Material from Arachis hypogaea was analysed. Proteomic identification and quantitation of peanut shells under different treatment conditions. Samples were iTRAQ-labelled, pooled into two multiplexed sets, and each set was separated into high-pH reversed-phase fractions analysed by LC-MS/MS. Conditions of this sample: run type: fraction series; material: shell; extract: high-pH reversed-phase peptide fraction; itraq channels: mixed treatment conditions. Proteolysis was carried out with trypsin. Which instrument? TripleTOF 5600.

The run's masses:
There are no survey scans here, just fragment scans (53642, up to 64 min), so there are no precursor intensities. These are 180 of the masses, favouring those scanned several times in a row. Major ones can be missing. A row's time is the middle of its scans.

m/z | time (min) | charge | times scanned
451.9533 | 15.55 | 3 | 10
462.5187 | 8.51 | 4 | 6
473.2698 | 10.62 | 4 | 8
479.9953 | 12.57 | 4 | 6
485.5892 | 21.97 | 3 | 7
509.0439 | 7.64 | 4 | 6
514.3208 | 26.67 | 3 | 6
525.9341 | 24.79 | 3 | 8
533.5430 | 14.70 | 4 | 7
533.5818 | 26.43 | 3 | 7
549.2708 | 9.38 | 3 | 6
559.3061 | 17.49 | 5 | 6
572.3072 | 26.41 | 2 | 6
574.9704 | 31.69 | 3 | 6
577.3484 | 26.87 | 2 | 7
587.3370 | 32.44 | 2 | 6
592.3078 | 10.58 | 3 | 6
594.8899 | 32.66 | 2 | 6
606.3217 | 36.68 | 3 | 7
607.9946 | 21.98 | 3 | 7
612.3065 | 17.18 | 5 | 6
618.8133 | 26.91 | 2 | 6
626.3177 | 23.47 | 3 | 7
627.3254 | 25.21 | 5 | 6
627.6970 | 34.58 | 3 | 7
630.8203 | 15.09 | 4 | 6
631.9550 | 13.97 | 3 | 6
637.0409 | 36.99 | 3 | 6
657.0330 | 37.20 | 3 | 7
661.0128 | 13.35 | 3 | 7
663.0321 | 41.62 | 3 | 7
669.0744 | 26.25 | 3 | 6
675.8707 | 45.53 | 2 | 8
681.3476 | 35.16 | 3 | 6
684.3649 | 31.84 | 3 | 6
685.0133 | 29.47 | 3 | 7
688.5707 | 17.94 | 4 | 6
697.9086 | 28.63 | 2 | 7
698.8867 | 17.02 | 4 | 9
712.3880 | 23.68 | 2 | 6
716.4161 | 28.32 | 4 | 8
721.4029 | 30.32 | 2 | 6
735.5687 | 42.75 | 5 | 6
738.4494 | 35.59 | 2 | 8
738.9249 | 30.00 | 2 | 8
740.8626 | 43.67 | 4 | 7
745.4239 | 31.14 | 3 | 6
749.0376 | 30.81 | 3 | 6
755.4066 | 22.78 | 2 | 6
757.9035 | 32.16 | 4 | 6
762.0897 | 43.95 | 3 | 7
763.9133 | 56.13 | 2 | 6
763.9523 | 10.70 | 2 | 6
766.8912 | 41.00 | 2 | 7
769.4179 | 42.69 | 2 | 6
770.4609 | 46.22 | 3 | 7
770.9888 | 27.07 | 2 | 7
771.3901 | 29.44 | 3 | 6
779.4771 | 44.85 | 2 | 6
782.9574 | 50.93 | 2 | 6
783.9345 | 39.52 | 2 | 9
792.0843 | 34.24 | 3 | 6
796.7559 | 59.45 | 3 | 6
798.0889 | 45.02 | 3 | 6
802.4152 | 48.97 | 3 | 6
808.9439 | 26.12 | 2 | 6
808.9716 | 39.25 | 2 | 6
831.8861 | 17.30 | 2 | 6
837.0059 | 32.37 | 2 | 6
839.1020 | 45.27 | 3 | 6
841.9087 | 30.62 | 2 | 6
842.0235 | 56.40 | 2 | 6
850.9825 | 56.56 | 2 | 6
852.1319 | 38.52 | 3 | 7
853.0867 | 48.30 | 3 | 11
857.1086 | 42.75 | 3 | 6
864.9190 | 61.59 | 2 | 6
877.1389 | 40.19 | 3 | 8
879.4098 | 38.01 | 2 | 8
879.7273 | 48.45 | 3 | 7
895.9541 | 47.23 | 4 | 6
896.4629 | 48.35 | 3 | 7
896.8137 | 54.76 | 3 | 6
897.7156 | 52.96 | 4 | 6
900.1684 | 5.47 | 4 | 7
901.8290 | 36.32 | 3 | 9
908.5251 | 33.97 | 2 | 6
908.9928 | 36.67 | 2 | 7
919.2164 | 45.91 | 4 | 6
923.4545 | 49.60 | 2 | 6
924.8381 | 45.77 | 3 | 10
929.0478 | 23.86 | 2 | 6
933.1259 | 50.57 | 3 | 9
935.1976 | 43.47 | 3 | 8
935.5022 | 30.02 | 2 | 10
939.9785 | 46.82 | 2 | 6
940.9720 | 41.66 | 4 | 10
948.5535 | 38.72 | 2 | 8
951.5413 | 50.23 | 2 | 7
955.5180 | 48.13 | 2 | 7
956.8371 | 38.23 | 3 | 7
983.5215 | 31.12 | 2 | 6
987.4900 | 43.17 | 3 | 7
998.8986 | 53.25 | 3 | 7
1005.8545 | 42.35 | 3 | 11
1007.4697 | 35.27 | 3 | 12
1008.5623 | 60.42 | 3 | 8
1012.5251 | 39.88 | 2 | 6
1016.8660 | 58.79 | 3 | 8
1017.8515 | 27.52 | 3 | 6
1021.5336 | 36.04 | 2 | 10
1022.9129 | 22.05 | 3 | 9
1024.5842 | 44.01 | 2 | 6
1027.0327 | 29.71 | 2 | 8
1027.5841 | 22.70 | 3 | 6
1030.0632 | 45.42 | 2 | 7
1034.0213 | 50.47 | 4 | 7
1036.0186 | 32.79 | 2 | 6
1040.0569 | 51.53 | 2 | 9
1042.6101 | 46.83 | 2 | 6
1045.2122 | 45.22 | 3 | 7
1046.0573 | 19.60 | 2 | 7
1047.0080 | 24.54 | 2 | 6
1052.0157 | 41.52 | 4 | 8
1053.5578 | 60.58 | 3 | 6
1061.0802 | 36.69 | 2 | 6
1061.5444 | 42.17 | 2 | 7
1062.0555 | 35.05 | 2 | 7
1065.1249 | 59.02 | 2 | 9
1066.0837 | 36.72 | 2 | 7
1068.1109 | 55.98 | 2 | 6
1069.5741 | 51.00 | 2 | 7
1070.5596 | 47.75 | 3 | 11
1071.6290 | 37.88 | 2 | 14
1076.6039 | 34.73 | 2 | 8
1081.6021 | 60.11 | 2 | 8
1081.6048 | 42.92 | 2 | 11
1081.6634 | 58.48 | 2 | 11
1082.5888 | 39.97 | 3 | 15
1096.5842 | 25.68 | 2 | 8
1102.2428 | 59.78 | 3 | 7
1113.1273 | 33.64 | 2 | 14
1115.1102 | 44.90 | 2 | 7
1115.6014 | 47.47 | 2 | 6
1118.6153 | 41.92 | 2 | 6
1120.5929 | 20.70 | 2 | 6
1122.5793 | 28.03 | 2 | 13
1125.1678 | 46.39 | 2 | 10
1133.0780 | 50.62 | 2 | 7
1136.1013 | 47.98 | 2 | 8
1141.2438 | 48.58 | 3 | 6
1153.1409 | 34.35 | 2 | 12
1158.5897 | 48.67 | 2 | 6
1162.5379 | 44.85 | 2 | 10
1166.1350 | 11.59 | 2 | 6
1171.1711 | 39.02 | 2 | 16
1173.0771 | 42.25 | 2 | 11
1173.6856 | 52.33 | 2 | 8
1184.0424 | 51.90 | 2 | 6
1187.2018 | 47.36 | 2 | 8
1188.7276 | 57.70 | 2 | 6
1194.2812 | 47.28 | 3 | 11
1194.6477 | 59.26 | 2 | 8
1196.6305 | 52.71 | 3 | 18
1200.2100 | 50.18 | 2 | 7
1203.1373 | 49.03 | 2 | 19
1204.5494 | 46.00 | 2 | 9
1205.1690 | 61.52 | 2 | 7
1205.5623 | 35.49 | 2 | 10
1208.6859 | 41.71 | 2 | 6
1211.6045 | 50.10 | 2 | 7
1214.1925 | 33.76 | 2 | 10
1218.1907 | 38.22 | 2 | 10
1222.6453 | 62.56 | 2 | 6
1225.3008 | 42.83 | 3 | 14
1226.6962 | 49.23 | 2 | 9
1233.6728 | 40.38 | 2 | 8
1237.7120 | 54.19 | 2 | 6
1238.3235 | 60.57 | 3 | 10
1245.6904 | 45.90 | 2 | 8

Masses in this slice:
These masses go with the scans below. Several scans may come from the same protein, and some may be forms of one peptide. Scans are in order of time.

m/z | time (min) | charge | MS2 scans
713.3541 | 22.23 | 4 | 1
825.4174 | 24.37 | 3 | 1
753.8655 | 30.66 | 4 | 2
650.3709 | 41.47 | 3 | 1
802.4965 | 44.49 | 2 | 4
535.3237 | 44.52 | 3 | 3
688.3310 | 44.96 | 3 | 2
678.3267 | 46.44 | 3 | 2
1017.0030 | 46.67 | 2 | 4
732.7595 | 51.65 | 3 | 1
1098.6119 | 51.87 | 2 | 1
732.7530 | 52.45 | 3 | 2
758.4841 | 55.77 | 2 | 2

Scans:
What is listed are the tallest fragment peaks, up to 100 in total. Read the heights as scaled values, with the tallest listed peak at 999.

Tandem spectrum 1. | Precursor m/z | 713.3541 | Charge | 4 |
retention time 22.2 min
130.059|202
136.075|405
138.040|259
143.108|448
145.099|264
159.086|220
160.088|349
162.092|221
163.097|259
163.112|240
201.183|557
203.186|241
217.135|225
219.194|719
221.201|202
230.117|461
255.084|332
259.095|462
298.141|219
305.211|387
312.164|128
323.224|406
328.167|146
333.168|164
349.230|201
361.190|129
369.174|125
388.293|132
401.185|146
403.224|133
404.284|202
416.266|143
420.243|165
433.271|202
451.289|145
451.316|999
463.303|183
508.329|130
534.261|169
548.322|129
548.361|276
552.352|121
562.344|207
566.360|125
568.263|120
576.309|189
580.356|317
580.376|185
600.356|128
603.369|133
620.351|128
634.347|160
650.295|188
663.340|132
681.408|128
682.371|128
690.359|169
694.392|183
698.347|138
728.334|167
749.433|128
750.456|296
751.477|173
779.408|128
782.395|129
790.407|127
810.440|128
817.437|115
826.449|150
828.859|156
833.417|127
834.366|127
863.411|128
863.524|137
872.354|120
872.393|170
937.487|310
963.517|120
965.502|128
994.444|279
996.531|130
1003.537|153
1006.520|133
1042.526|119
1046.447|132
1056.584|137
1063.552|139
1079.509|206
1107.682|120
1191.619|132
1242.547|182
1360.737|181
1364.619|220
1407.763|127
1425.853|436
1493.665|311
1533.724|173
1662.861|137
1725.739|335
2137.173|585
Putative peptide: K(+304.21)DDDRDDEAEYSPFLGIEK(+304.21)
Reliability: very likely
Could also be: nothing close
Source protein: Coatomer subunit gamma (Ahy_A03g016545, A0A445E3K4)
Annotated peaks: [(136.08, "immonium Y"), (305.21, "intact tag"), (312.16, "b5^3"), (451.32, "y1"), (562.34, "y2-H2O"), (580.36, "y2"), (750.46, "y4"), (828.86, "b11^2"), (872.39, "b12^2"), (994.44, "b14^2"), (1079.51, "b16^2"), (1107.68, "y7"), (1364.62, "b9"), (1493.67, "b10"), (1725.74, "b12-H2O")]

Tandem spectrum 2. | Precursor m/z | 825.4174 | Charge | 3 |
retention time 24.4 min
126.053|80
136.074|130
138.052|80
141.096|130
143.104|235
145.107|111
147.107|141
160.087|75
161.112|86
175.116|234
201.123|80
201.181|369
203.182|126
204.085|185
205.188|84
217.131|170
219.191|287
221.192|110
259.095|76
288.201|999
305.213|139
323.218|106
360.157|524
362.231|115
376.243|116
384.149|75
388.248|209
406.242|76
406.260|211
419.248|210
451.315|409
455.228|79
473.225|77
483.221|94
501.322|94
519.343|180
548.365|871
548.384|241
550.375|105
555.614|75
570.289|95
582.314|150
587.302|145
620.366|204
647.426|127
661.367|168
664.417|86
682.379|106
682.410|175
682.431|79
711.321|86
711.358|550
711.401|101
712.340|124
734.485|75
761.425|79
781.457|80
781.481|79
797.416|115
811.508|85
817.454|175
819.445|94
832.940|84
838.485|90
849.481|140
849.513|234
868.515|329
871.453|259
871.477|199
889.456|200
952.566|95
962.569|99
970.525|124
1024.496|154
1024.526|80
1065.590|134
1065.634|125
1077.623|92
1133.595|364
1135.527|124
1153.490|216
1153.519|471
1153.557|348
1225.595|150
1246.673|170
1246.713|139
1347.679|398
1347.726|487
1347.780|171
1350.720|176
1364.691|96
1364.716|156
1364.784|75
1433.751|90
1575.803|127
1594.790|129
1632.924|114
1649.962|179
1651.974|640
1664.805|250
Putative peptide: (+304.21)-NYEPSEEPFDIN(+0.98)SVPK(+304.21)
Reliability: very likely
Could also be: nothing close
Source protein: Coatomer subunit gamma (Ahy_A03g016545, A0A445E3K4)
Annotated peaks: [(136.07, "immonium Y"), (305.21, "intact tag"), (419.25, "b1"), (451.32, "y1"), (548.37, "y2"), (582.31, "b2"), (647.43, "y3"), (661.37, "y9^2"), (711.36, "b3"), (734.49, "y4"), (849.51, "y5"), (962.57, "y6"), (1024.50, "b6"), (1077.62, "y7"), (1135.53, "b7-H2O"), (1153.52, "b7"), (1433.75, "y10-NH3")]

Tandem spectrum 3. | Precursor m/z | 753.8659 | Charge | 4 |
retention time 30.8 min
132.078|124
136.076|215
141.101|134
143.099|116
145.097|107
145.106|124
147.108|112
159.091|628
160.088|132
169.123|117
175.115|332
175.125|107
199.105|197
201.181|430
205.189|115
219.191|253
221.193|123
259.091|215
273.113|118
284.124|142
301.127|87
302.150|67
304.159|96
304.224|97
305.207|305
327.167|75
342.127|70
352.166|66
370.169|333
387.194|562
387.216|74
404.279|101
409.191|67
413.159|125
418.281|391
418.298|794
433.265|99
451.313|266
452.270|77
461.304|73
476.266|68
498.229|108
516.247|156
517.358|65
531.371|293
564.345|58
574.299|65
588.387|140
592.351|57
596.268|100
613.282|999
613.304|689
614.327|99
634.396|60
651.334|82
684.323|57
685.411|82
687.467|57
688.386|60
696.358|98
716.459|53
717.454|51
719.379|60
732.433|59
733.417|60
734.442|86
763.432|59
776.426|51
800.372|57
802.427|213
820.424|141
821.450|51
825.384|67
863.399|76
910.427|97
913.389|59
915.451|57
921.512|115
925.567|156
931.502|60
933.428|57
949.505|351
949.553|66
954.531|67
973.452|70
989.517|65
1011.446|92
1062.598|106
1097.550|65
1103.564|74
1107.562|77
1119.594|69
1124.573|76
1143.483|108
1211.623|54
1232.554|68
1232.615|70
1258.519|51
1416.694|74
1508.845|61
Putative peptide: (+304.21)-IISDSEIMK(+304.21)EDDNN(+0.98)WPEPDR
Reliability: toss-up
Could also be: (+304.21)-IISDSEIMK(+304.21)EDDN(+0.98)NWPEPDR, toss-up
The doubt is over which residue is modified.
Source protein: Protein mago nashi isogeny (Ahy_A09g045988, A0A444XED0)
Annotated peaks, taking the likeliest candidate: [(159.09, "immonium W"), (370.17, "y3-NH3"), (387.19, "y3"), (418.30, "b1"), (498.23, "y4-H2O"), (516.25, "y4"), (531.37, "b2"), (596.27, "y5-NH3"), (613.30, "y5"), (910.43, "y12^2"), (931.50, "b6-H2O"), (949.51, "b6"), (1062.60, "b7"), (1107.56, "b14^2"), (1143.48, "y9"), (1232.55, "y18-H2O^2"), (1258.52, "y10")]

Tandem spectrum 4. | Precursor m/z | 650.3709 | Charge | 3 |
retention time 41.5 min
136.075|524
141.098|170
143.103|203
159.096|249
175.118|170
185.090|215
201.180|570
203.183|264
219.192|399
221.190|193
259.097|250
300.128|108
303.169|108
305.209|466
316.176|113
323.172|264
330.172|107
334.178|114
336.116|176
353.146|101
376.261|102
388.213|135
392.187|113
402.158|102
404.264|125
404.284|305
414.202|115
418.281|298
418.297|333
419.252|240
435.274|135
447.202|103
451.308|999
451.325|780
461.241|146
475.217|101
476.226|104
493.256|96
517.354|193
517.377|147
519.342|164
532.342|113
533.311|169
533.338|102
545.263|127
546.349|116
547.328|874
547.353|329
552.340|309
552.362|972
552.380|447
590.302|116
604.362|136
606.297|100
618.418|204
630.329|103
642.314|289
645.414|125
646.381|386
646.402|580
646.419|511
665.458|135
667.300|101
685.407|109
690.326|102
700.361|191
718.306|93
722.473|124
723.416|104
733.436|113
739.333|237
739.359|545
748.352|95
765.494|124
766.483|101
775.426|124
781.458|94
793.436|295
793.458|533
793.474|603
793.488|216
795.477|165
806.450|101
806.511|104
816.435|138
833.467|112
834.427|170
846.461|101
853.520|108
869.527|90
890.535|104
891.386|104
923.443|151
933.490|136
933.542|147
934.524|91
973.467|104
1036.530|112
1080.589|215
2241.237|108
Putative peptide: (+304.21)-VEATEVFFAVTK(+304.21)
Reliability: toss-up
Could also be: nothing close
Source protein: Coatomer subunit gamma (Ahy_A03g016545, A0A445E3K4), if the peptide is right
Annotated peaks: [(404.28, "b1"), (435.27, "y5^2"), (451.33, "y1"), (552.36, "y2"), (604.36, "b3"), (722.47, "y4"), (816.44, "b5-H2O"), (869.53, "y5"), (1080.59, "b7")]

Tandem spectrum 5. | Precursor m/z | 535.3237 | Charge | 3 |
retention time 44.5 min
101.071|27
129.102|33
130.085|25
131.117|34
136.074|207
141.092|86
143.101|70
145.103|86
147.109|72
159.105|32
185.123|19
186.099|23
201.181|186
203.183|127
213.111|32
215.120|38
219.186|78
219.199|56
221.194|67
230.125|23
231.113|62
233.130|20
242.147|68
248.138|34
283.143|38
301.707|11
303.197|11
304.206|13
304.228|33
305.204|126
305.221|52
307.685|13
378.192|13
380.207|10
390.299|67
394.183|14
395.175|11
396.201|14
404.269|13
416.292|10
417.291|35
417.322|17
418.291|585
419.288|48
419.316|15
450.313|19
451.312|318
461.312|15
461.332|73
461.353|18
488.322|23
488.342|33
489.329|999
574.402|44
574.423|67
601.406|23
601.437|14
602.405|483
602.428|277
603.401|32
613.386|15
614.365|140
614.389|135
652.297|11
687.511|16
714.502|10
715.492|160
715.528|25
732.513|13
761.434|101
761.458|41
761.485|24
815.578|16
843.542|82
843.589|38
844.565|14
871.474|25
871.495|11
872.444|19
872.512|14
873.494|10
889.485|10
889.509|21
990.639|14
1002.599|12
Putative peptide: (+304.21)-LAILQFYK(+304.21)
Reliability: near certain
Could also be: nothing close
Source protein: Ubiquitin/ribosomal protein S27a (Ahy_Scaffold8g108421, Q06H21)
Annotated peaks: [(101.07, "immonium Q"), (136.07, "immonium Y"), (390.30, "a1"), (418.29, "b1"), (451.31, "y1"), (461.33, "a2"), (489.33, "b2"), (574.42, "a3"), (602.43, "b3"), (614.39, "y2"), (687.51, "a4"), (715.49, "b4"), (761.46, "y3"), (889.51, "y4"), (990.64, "b6"), (1002.60, "y5")]

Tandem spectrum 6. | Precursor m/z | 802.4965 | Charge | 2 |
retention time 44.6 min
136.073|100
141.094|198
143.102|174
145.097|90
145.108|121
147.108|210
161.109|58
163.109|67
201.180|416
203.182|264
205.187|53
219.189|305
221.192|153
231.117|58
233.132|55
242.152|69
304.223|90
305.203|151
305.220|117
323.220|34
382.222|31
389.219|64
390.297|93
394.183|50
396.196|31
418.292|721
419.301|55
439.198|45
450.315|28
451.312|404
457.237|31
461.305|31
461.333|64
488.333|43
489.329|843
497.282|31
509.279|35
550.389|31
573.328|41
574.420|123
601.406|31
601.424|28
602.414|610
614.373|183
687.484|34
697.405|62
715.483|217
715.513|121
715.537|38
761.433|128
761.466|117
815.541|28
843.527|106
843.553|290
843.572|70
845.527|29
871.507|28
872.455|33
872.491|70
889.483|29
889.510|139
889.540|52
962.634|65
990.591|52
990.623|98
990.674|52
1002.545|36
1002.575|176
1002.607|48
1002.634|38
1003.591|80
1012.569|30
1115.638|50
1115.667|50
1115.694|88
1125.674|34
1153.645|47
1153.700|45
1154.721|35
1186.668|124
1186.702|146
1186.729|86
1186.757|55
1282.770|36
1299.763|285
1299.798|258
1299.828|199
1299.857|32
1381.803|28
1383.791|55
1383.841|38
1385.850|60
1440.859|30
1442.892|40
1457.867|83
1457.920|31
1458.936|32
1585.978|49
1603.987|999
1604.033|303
Same neutral mass as scan 5, in a different charge state and at about the same time. Recurring here: that scan's b1, b2, b3, b4, b6, y1 and y4.
Putative peptide: (+304.21)-LAILQFYK(+304.21)
Reliability: near certain
Could also be: nothing close
Source protein: Ubiquitin/ribosomal protein S27a (Ahy_Scaffold8g108421, Q06H21)
Annotated peaks: [(136.07, "immonium Y"), (390.30, "a1"), (418.29, "b1"), (451.31, "y1"), (461.33, "a2"), (489.33, "b2"), (574.42, "a3"), (602.41, "b3"), (614.37, "y2"), (715.48, "b4"), (761.43, "y3"), (843.55, "b5"), (872.49, "y4-NH3"), (889.51, "y4"), (990.62, "b6"), (1002.58, "y5"), (1115.67, "y6"), (1153.70, "b7"), (1186.70, "y7"), (1603.99, "precursor")]

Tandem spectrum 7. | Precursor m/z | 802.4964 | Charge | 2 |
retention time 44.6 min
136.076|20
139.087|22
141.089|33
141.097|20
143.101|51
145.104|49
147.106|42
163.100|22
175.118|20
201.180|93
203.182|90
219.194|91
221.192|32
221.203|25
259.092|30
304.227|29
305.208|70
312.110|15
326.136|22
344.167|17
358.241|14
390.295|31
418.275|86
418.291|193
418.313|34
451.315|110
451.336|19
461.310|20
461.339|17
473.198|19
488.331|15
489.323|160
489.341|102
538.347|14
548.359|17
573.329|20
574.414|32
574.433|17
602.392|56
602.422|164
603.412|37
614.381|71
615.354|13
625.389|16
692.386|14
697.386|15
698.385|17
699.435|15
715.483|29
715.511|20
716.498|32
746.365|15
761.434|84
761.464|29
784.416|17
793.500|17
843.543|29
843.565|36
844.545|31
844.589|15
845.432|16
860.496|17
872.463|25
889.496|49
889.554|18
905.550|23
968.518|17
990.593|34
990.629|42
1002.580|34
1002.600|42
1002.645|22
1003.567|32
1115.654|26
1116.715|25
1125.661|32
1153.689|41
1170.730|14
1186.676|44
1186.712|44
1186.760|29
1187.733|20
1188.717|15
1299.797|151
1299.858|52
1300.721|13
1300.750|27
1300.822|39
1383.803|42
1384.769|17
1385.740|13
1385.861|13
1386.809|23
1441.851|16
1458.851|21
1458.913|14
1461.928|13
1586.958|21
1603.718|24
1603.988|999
The same precursor as scan 6 and at about the same time. Shared peaks include scan 6's b3, b5, b6, b7, y1, y2, y4 and y7.
Putative peptide: (+304.21)-LAILQFYK(+304.21)
Reliability: near certain
Could also be: nothing close
Source protein: Ubiquitin/ribosomal protein S27a (Ahy_Scaffold8g108421, Q06H21)
Annotated peaks: [(136.08, "immonium Y"), (390.30, "a1"), (418.29, "b1"), (451.32, "y1"), (461.34, "a2"), (489.34, "b2"), (574.41, "a3"), (602.42, "b3"), (614.38, "y2"), (715.51, "b4"), (761.46, "y3"), (793.50, "precursor-H2O^2"), (843.57, "b5"), (889.50, "y4"), (990.63, "b6"), (1002.60, "y5"), (1153.69, "b7"), (1186.71, "y7")]

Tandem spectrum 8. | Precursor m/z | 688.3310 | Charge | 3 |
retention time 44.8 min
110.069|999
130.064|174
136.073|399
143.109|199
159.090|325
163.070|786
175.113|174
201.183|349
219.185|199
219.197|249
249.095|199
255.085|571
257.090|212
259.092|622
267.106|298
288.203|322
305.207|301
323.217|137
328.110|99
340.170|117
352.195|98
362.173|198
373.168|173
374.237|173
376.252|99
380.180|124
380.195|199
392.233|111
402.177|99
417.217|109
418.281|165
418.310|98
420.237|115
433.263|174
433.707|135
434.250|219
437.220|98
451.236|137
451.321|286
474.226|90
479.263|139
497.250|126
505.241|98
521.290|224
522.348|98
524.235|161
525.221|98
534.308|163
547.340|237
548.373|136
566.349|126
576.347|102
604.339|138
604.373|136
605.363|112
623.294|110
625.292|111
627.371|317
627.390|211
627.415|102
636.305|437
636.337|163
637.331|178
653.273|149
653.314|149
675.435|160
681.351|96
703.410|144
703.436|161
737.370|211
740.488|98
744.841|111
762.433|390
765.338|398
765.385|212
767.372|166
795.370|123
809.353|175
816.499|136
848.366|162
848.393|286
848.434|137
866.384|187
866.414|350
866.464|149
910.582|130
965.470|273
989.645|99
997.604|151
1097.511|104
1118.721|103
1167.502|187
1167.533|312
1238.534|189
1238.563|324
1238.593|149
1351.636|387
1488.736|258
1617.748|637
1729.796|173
Putative peptide: (+304.21)-SEDETVSDAIHEIVASG
Reliability: near certain
Could also be: nothing close
Source protein: Coatomer subunit gamma (Ahy_A03g016545, A0A445E3K4)
Annotated peaks: [(110.07, "immonium H"), (163.07, "y2"), (373.17, "VSDA internal"), (479.26, "HEIV internal"), (497.25, "y10-H2O^2"), (521.29, "b2"), (636.31, "b3"), (848.39, "b5-H2O"), (866.41, "b5"), (965.47, "b6"), (1167.53, "b8"), (1238.56, "b9"), (1351.64, "b10"), (1488.74, "b11"), (1617.75, "b12")]

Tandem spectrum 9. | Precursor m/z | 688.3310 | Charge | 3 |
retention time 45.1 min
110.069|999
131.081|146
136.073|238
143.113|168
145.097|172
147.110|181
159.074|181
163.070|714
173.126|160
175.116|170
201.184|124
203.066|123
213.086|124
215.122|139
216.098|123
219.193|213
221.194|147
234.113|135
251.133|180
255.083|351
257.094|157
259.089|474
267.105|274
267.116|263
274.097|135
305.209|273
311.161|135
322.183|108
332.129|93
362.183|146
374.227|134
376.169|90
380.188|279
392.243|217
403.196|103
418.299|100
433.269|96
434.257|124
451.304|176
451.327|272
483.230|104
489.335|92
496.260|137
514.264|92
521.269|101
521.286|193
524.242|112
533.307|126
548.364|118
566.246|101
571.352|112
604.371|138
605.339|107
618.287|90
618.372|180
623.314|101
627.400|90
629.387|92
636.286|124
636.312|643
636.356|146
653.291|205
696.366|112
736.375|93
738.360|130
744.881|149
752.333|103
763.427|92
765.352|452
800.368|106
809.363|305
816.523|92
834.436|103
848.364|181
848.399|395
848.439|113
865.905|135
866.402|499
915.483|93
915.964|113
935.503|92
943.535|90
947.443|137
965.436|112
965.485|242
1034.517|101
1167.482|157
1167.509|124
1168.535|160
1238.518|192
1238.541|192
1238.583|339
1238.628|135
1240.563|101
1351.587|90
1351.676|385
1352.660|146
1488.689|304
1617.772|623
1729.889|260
Same precursor as scan 8 and at about the same time. Shared peaks include that scan's b2, b3, b5, b6, b8, b9, b12 and y2.
Putative peptide: (+304.21)-SEDETVSDAIHEIVASG
Reliability: near certain
Could also be: nothing close
Source protein: Coatomer subunit gamma (Ahy_A03g016545, A0A445E3K4)
Annotated peaks: [(110.07, "immonium H"), (163.07, "y2"), (216.10, "y3-H2O"), (234.11, "y3"), (305.21, "intact tag"), (392.24, "b1"), (521.29, "b2"), (636.31, "b3"), (765.35, "b4"), (800.37, "b12-H2O^2"), (848.40, "b5-H2O"), (866.40, "b5"), (965.49, "b6"), (1167.51, "b8"), (1238.58, "b9"), (1351.68, "b10"), (1488.69, "b11"), (1617.77, "b12")]

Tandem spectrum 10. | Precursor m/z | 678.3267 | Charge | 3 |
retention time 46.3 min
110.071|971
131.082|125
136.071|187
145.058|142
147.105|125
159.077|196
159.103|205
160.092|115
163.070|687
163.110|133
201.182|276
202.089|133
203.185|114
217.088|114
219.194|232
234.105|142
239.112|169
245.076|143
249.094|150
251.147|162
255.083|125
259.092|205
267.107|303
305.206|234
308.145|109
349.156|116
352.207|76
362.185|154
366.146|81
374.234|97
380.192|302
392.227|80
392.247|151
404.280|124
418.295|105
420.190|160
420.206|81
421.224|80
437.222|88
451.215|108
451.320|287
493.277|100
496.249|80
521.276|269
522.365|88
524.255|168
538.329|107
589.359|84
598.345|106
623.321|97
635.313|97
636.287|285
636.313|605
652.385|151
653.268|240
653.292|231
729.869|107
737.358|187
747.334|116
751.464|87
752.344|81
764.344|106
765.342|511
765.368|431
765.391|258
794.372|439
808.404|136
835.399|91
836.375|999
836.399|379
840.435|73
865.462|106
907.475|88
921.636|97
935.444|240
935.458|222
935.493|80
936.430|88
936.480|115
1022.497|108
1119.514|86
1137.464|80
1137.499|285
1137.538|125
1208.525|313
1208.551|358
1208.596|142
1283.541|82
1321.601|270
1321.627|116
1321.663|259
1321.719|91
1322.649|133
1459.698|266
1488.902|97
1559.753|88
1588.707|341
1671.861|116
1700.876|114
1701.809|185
Putative peptide: (+304.21)-SEDEAVSDAIHEIVASG
Reliability: near certain
Could also be: nothing close
Source protein: a variant or close relative of Coatomer subunit gamma (Ahy_A03g016545, A0A445E3K4)
Annotated peaks: [(110.07, "immonium H"), (163.07, "y2"), (234.11, "y3"), (380.19, "IHE internal"), (392.25, "b1"), (493.28, "IHEI internal"), (636.31, "b3"), (737.36, "a4"), (747.33, "b4-H2O"), (765.37, "b4"), (794.37, "b12^2"), (836.40, "b5"), (935.46, "b6"), (1022.50, "b7"), (1119.51, "b8-H2O"), (1137.54, "b8"), (1208.55, "b9"), (1321.63, "b10")]

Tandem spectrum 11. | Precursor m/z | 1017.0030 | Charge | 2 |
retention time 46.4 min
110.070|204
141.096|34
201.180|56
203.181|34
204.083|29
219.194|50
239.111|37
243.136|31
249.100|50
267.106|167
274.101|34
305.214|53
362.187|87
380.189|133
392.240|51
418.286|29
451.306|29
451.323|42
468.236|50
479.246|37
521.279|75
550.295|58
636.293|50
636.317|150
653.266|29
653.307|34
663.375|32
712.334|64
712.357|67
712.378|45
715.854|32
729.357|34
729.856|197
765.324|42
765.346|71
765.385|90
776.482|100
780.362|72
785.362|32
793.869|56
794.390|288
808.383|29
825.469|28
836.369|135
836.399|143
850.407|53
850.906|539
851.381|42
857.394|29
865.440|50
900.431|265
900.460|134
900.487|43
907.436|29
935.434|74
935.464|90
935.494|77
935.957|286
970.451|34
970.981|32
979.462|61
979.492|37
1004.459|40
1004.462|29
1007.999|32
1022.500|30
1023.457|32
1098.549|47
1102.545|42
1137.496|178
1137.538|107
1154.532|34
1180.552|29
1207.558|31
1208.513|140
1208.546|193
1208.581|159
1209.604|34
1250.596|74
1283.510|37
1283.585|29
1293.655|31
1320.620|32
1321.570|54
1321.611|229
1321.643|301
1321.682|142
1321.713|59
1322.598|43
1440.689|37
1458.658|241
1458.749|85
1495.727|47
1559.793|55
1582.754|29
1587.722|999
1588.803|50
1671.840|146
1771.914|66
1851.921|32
The same neutral mass as scan 10, at another charge and at about the same time. Shared peaks include scan 10's b3, b5, b6, b7, b8, b9, b10 and b12^2.
Putative peptide: (+304.21)-SEDEAVSDAIHEIVASG
Reliability: near certain
Could also be: nothing close
Source protein: a variant or close relative of Coatomer subunit gamma (Ahy_A03g016545, A0A445E3K4)
Annotated peaks: [(110.07, "immonium H"), (243.14, "EI internal"), (305.21, "intact tag"), (392.24, "b1"), (521.28, "b2"), (636.32, "b3"), (712.36, "y7"), (729.86, "b11^2"), (765.35, "b4"), (785.36, "b12-H2O^2"), (794.39, "b12^2"), (836.40, "b5"), (850.91, "b13^2"), (900.46, "b14^2"), (935.46, "b6"), (935.96, "b15^2"), (979.49, "b16^2"), (1008.00, "precursor-H2O^2"), (1022.50, "b7"), (1098.55, "y11"), (1137.54, "b8"), (1208.55, "b9"), (1293.66, "a10"), (1321.64, "b10"), (1440.69, "b11-H2O"), (1587.72, "b12")]

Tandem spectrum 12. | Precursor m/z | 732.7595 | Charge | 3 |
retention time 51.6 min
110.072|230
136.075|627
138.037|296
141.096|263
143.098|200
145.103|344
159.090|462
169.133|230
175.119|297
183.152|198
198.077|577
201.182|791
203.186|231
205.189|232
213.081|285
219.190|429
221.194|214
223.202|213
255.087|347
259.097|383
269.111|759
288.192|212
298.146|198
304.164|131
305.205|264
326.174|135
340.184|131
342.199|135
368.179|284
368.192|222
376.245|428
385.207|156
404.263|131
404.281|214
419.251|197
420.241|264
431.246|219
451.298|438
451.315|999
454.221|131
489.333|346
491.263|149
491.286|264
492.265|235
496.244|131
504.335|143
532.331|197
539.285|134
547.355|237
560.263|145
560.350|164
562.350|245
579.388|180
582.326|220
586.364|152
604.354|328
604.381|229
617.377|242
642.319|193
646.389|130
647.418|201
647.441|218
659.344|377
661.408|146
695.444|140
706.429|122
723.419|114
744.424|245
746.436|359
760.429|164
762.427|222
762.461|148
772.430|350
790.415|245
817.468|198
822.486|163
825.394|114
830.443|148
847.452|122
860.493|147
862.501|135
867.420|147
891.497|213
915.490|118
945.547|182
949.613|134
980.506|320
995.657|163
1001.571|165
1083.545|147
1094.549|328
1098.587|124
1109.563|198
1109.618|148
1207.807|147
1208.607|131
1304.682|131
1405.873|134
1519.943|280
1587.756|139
Putative peptide: (+304.21)-AIQEAYEVLIDPVK(+304.21)
Reliability: near certain
Could also be: nothing close
Source protein: DnaJ homolog subfamily C member (Ahy_B04g069245, A0A444ZC28)
Annotated peaks: [(136.08, "immonium Y"), (376.25, "b1"), (451.32, "y1"), (489.33, "b2"), (617.38, "b3"), (647.44, "y3"), (746.44, "b4"), (762.46, "y4"), (817.47, "b5"), (1109.56, "b7"), (1304.68, "b9-NH3")]

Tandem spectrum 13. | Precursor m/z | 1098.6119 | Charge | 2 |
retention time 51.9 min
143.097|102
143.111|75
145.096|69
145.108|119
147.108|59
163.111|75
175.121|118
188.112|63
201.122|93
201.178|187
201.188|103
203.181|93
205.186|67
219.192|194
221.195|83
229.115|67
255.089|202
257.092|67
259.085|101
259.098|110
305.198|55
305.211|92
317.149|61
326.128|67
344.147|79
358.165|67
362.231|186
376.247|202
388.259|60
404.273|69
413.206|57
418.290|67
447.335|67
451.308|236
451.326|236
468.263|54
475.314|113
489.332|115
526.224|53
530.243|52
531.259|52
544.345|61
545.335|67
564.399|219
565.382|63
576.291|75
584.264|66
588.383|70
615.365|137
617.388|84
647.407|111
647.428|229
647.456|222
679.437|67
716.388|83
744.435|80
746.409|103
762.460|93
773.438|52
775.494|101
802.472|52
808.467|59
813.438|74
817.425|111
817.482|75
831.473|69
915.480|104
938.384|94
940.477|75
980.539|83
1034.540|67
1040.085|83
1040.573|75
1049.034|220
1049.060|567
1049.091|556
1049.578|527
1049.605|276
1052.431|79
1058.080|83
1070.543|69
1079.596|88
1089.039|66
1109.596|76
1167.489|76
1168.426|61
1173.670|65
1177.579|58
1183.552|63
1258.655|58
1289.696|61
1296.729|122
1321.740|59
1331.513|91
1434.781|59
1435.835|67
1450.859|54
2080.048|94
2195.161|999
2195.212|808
Same neutral mass as scan 12, in a different charge state and at about the same time. The peaks in common include scan 12's b1, b2, b3, b5, y1, y3 and y4.
Putative peptide: (+304.21)-AIQEAYEVLIDPVK(+304.21)
Reliability: very likely
Could also be: nothing close
Source protein: DnaJ homolog subfamily C member (Ahy_B04g069245, A0A444ZC28)
Annotated peaks: [(305.21, "intact tag"), (376.25, "b1"), (451.33, "y1"), (489.33, "b2"), (544.35, "y7^2"), (617.39, "b3"), (647.43, "y3"), (762.46, "y4"), (817.48, "b5"), (980.54, "b6"), (1109.60, "b7"), (1321.74, "b9"), (1450.86, "y10")]

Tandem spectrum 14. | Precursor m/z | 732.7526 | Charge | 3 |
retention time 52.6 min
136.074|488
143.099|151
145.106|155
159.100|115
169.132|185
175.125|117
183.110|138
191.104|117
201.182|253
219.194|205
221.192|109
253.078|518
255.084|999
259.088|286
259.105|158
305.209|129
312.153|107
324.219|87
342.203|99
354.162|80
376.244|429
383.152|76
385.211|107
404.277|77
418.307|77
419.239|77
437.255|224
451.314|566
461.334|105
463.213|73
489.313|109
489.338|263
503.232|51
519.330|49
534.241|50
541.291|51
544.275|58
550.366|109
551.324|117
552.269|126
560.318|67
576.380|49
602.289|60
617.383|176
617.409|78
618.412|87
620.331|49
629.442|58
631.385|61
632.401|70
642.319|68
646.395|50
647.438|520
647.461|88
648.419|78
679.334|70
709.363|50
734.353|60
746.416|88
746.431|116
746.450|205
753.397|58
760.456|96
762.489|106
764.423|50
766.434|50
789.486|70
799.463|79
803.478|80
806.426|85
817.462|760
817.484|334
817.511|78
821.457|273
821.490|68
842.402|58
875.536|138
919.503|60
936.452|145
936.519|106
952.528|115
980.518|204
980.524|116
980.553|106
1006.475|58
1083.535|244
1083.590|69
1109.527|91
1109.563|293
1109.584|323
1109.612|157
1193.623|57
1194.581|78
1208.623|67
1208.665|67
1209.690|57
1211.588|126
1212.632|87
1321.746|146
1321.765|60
Same precursor as scan 12. Recurring here: that scan's b1, b2, b3, b4, b5, b7, y1 and y3.
Putative peptide: (+304.21)-AIQEAYEVLIDPVK(+304.21)
Reliability: near certain
Could also be: nothing close
Source protein: DnaJ homolog subfamily C member (Ahy_B04g069245, A0A444ZC28)
Annotated peaks: [(136.07, "immonium Y"), (305.21, "intact tag"), (312.15, "DPV internal"), (324.22, "y3^2"), (376.24, "b1"), (451.31, "y1"), (461.33, "a2"), (463.21, "AYEV internal"), (489.34, "b2"), (617.38, "b3"), (647.44, "y3"), (746.43, "b4"), (799.46, "b5-H2O"), (817.46, "b5"), (875.54, "y5"), (952.53, "a6"), (980.52, "b6"), (1109.58, "b7"), (1208.67, "b8"), (1321.75, "b9")]

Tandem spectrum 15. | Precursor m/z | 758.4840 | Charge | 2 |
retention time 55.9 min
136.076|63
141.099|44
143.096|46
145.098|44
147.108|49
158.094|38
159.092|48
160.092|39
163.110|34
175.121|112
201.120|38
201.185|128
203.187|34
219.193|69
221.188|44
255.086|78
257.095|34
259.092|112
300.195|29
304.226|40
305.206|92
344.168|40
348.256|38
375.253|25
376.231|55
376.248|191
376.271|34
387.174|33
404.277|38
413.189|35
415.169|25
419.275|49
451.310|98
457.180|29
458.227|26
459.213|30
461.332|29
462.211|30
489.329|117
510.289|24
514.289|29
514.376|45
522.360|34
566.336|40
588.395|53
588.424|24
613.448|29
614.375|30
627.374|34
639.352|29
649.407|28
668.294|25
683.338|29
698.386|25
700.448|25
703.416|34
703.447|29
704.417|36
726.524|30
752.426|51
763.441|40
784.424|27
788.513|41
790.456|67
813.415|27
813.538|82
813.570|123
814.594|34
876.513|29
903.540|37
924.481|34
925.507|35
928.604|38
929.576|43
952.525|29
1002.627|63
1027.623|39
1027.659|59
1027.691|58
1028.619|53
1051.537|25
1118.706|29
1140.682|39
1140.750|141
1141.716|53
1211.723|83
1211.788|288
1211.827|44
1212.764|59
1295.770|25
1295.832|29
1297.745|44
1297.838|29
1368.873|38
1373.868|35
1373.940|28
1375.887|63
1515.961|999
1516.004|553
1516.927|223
Putative peptide: (+304.21)-AIVDSIVILIR
Reliability: near certain
Could also be: nothing close
Source protein: Coatomer subunit gamma (Ahy_A03g016545, A0A445E3K4)
Annotated peaks: [(158.09, "y1-NH3"), (175.12, "y1"), (348.26, "a1"), (376.25, "b1"), (461.33, "a2"), (489.33, "b2"), (514.38, "y4"), (588.40, "b3"), (613.45, "y5"), (703.42, "b4"), (726.52, "y6"), (790.46, "b5"), (813.57, "y7"), (903.54, "b6"), (1002.63, "b7"), (1027.66, "y9"), (1140.75, "y10")]

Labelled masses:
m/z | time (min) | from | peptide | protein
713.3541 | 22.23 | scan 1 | K(+304.21)DDDRDDEAEYSPFLGIEK(+304.21) | Coatomer subunit gamma (A0A445E3K4)
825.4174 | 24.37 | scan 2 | (+304.21)-NYEPSEEPFDIN(+0.98)SVPK(+304.21) | Coatomer subunit gamma (A0A445E3K4)
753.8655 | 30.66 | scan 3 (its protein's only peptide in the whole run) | (+304.21)-IISDSEIMK(+304.21)EDDNN(+0.98)WPEPDR (site uncertain) | Protein mago nashi isogeny (A0A444XED0) (rests on one peptide)
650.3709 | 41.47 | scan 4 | (+304.21)-VEATEVFFAVTK(+304.21) (uncertain) | Coatomer subunit gamma (A0A445E3K4), if the peptide is right
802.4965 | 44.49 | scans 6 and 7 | (+304.21)-LAILQFYK(+304.21) | Ubiquitin/ribosomal protein S27a (Q06H21)
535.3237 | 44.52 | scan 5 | (+304.21)-LAILQFYK(+304.21) | Ubiquitin/ribosomal protein S27a (Q06H21)
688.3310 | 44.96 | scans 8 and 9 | (+304.21)-SEDETVSDAIHEIVASG | Coatomer subunit gamma (A0A445E3K4)
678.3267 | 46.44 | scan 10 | (+304.21)-SEDEAVSDAIHEIVASG | a variant or close relative of Coatomer subunit gamma (A0A445E3K4)
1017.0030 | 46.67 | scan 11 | (+304.21)-SEDEAVSDAIHEIVASG | a variant or close relative of Coatomer subunit gamma (A0A445E3K4)
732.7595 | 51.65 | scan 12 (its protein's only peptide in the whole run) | (+304.21)-AIQEAYEVLIDPVK(+304.21) | DnaJ homolog subfamily C member (A0A444ZC28) (rests on one peptide)
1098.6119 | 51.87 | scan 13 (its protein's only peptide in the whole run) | (+304.21)-AIQEAYEVLIDPVK(+304.21) | DnaJ homolog subfamily C member (A0A444ZC28) (rests on one peptide)
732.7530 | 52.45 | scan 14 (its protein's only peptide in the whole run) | (+304.21)-AIQEAYEVLIDPVK(+304.21) | DnaJ homolog subfamily C member (A0A444ZC28) (rests on one peptide)
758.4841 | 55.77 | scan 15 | (+304.21)-AIVDSIVILIR | Coatomer subunit gamma (A0A445E3K4)

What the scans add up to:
- Scans 1, 2, 8, 9, 10, 11 and 15: 5 peptides of Coatomer subunit gamma (Ahy_A03g016545, A0A445E3K4) or of its close relatives. Scan 4 may belong here too.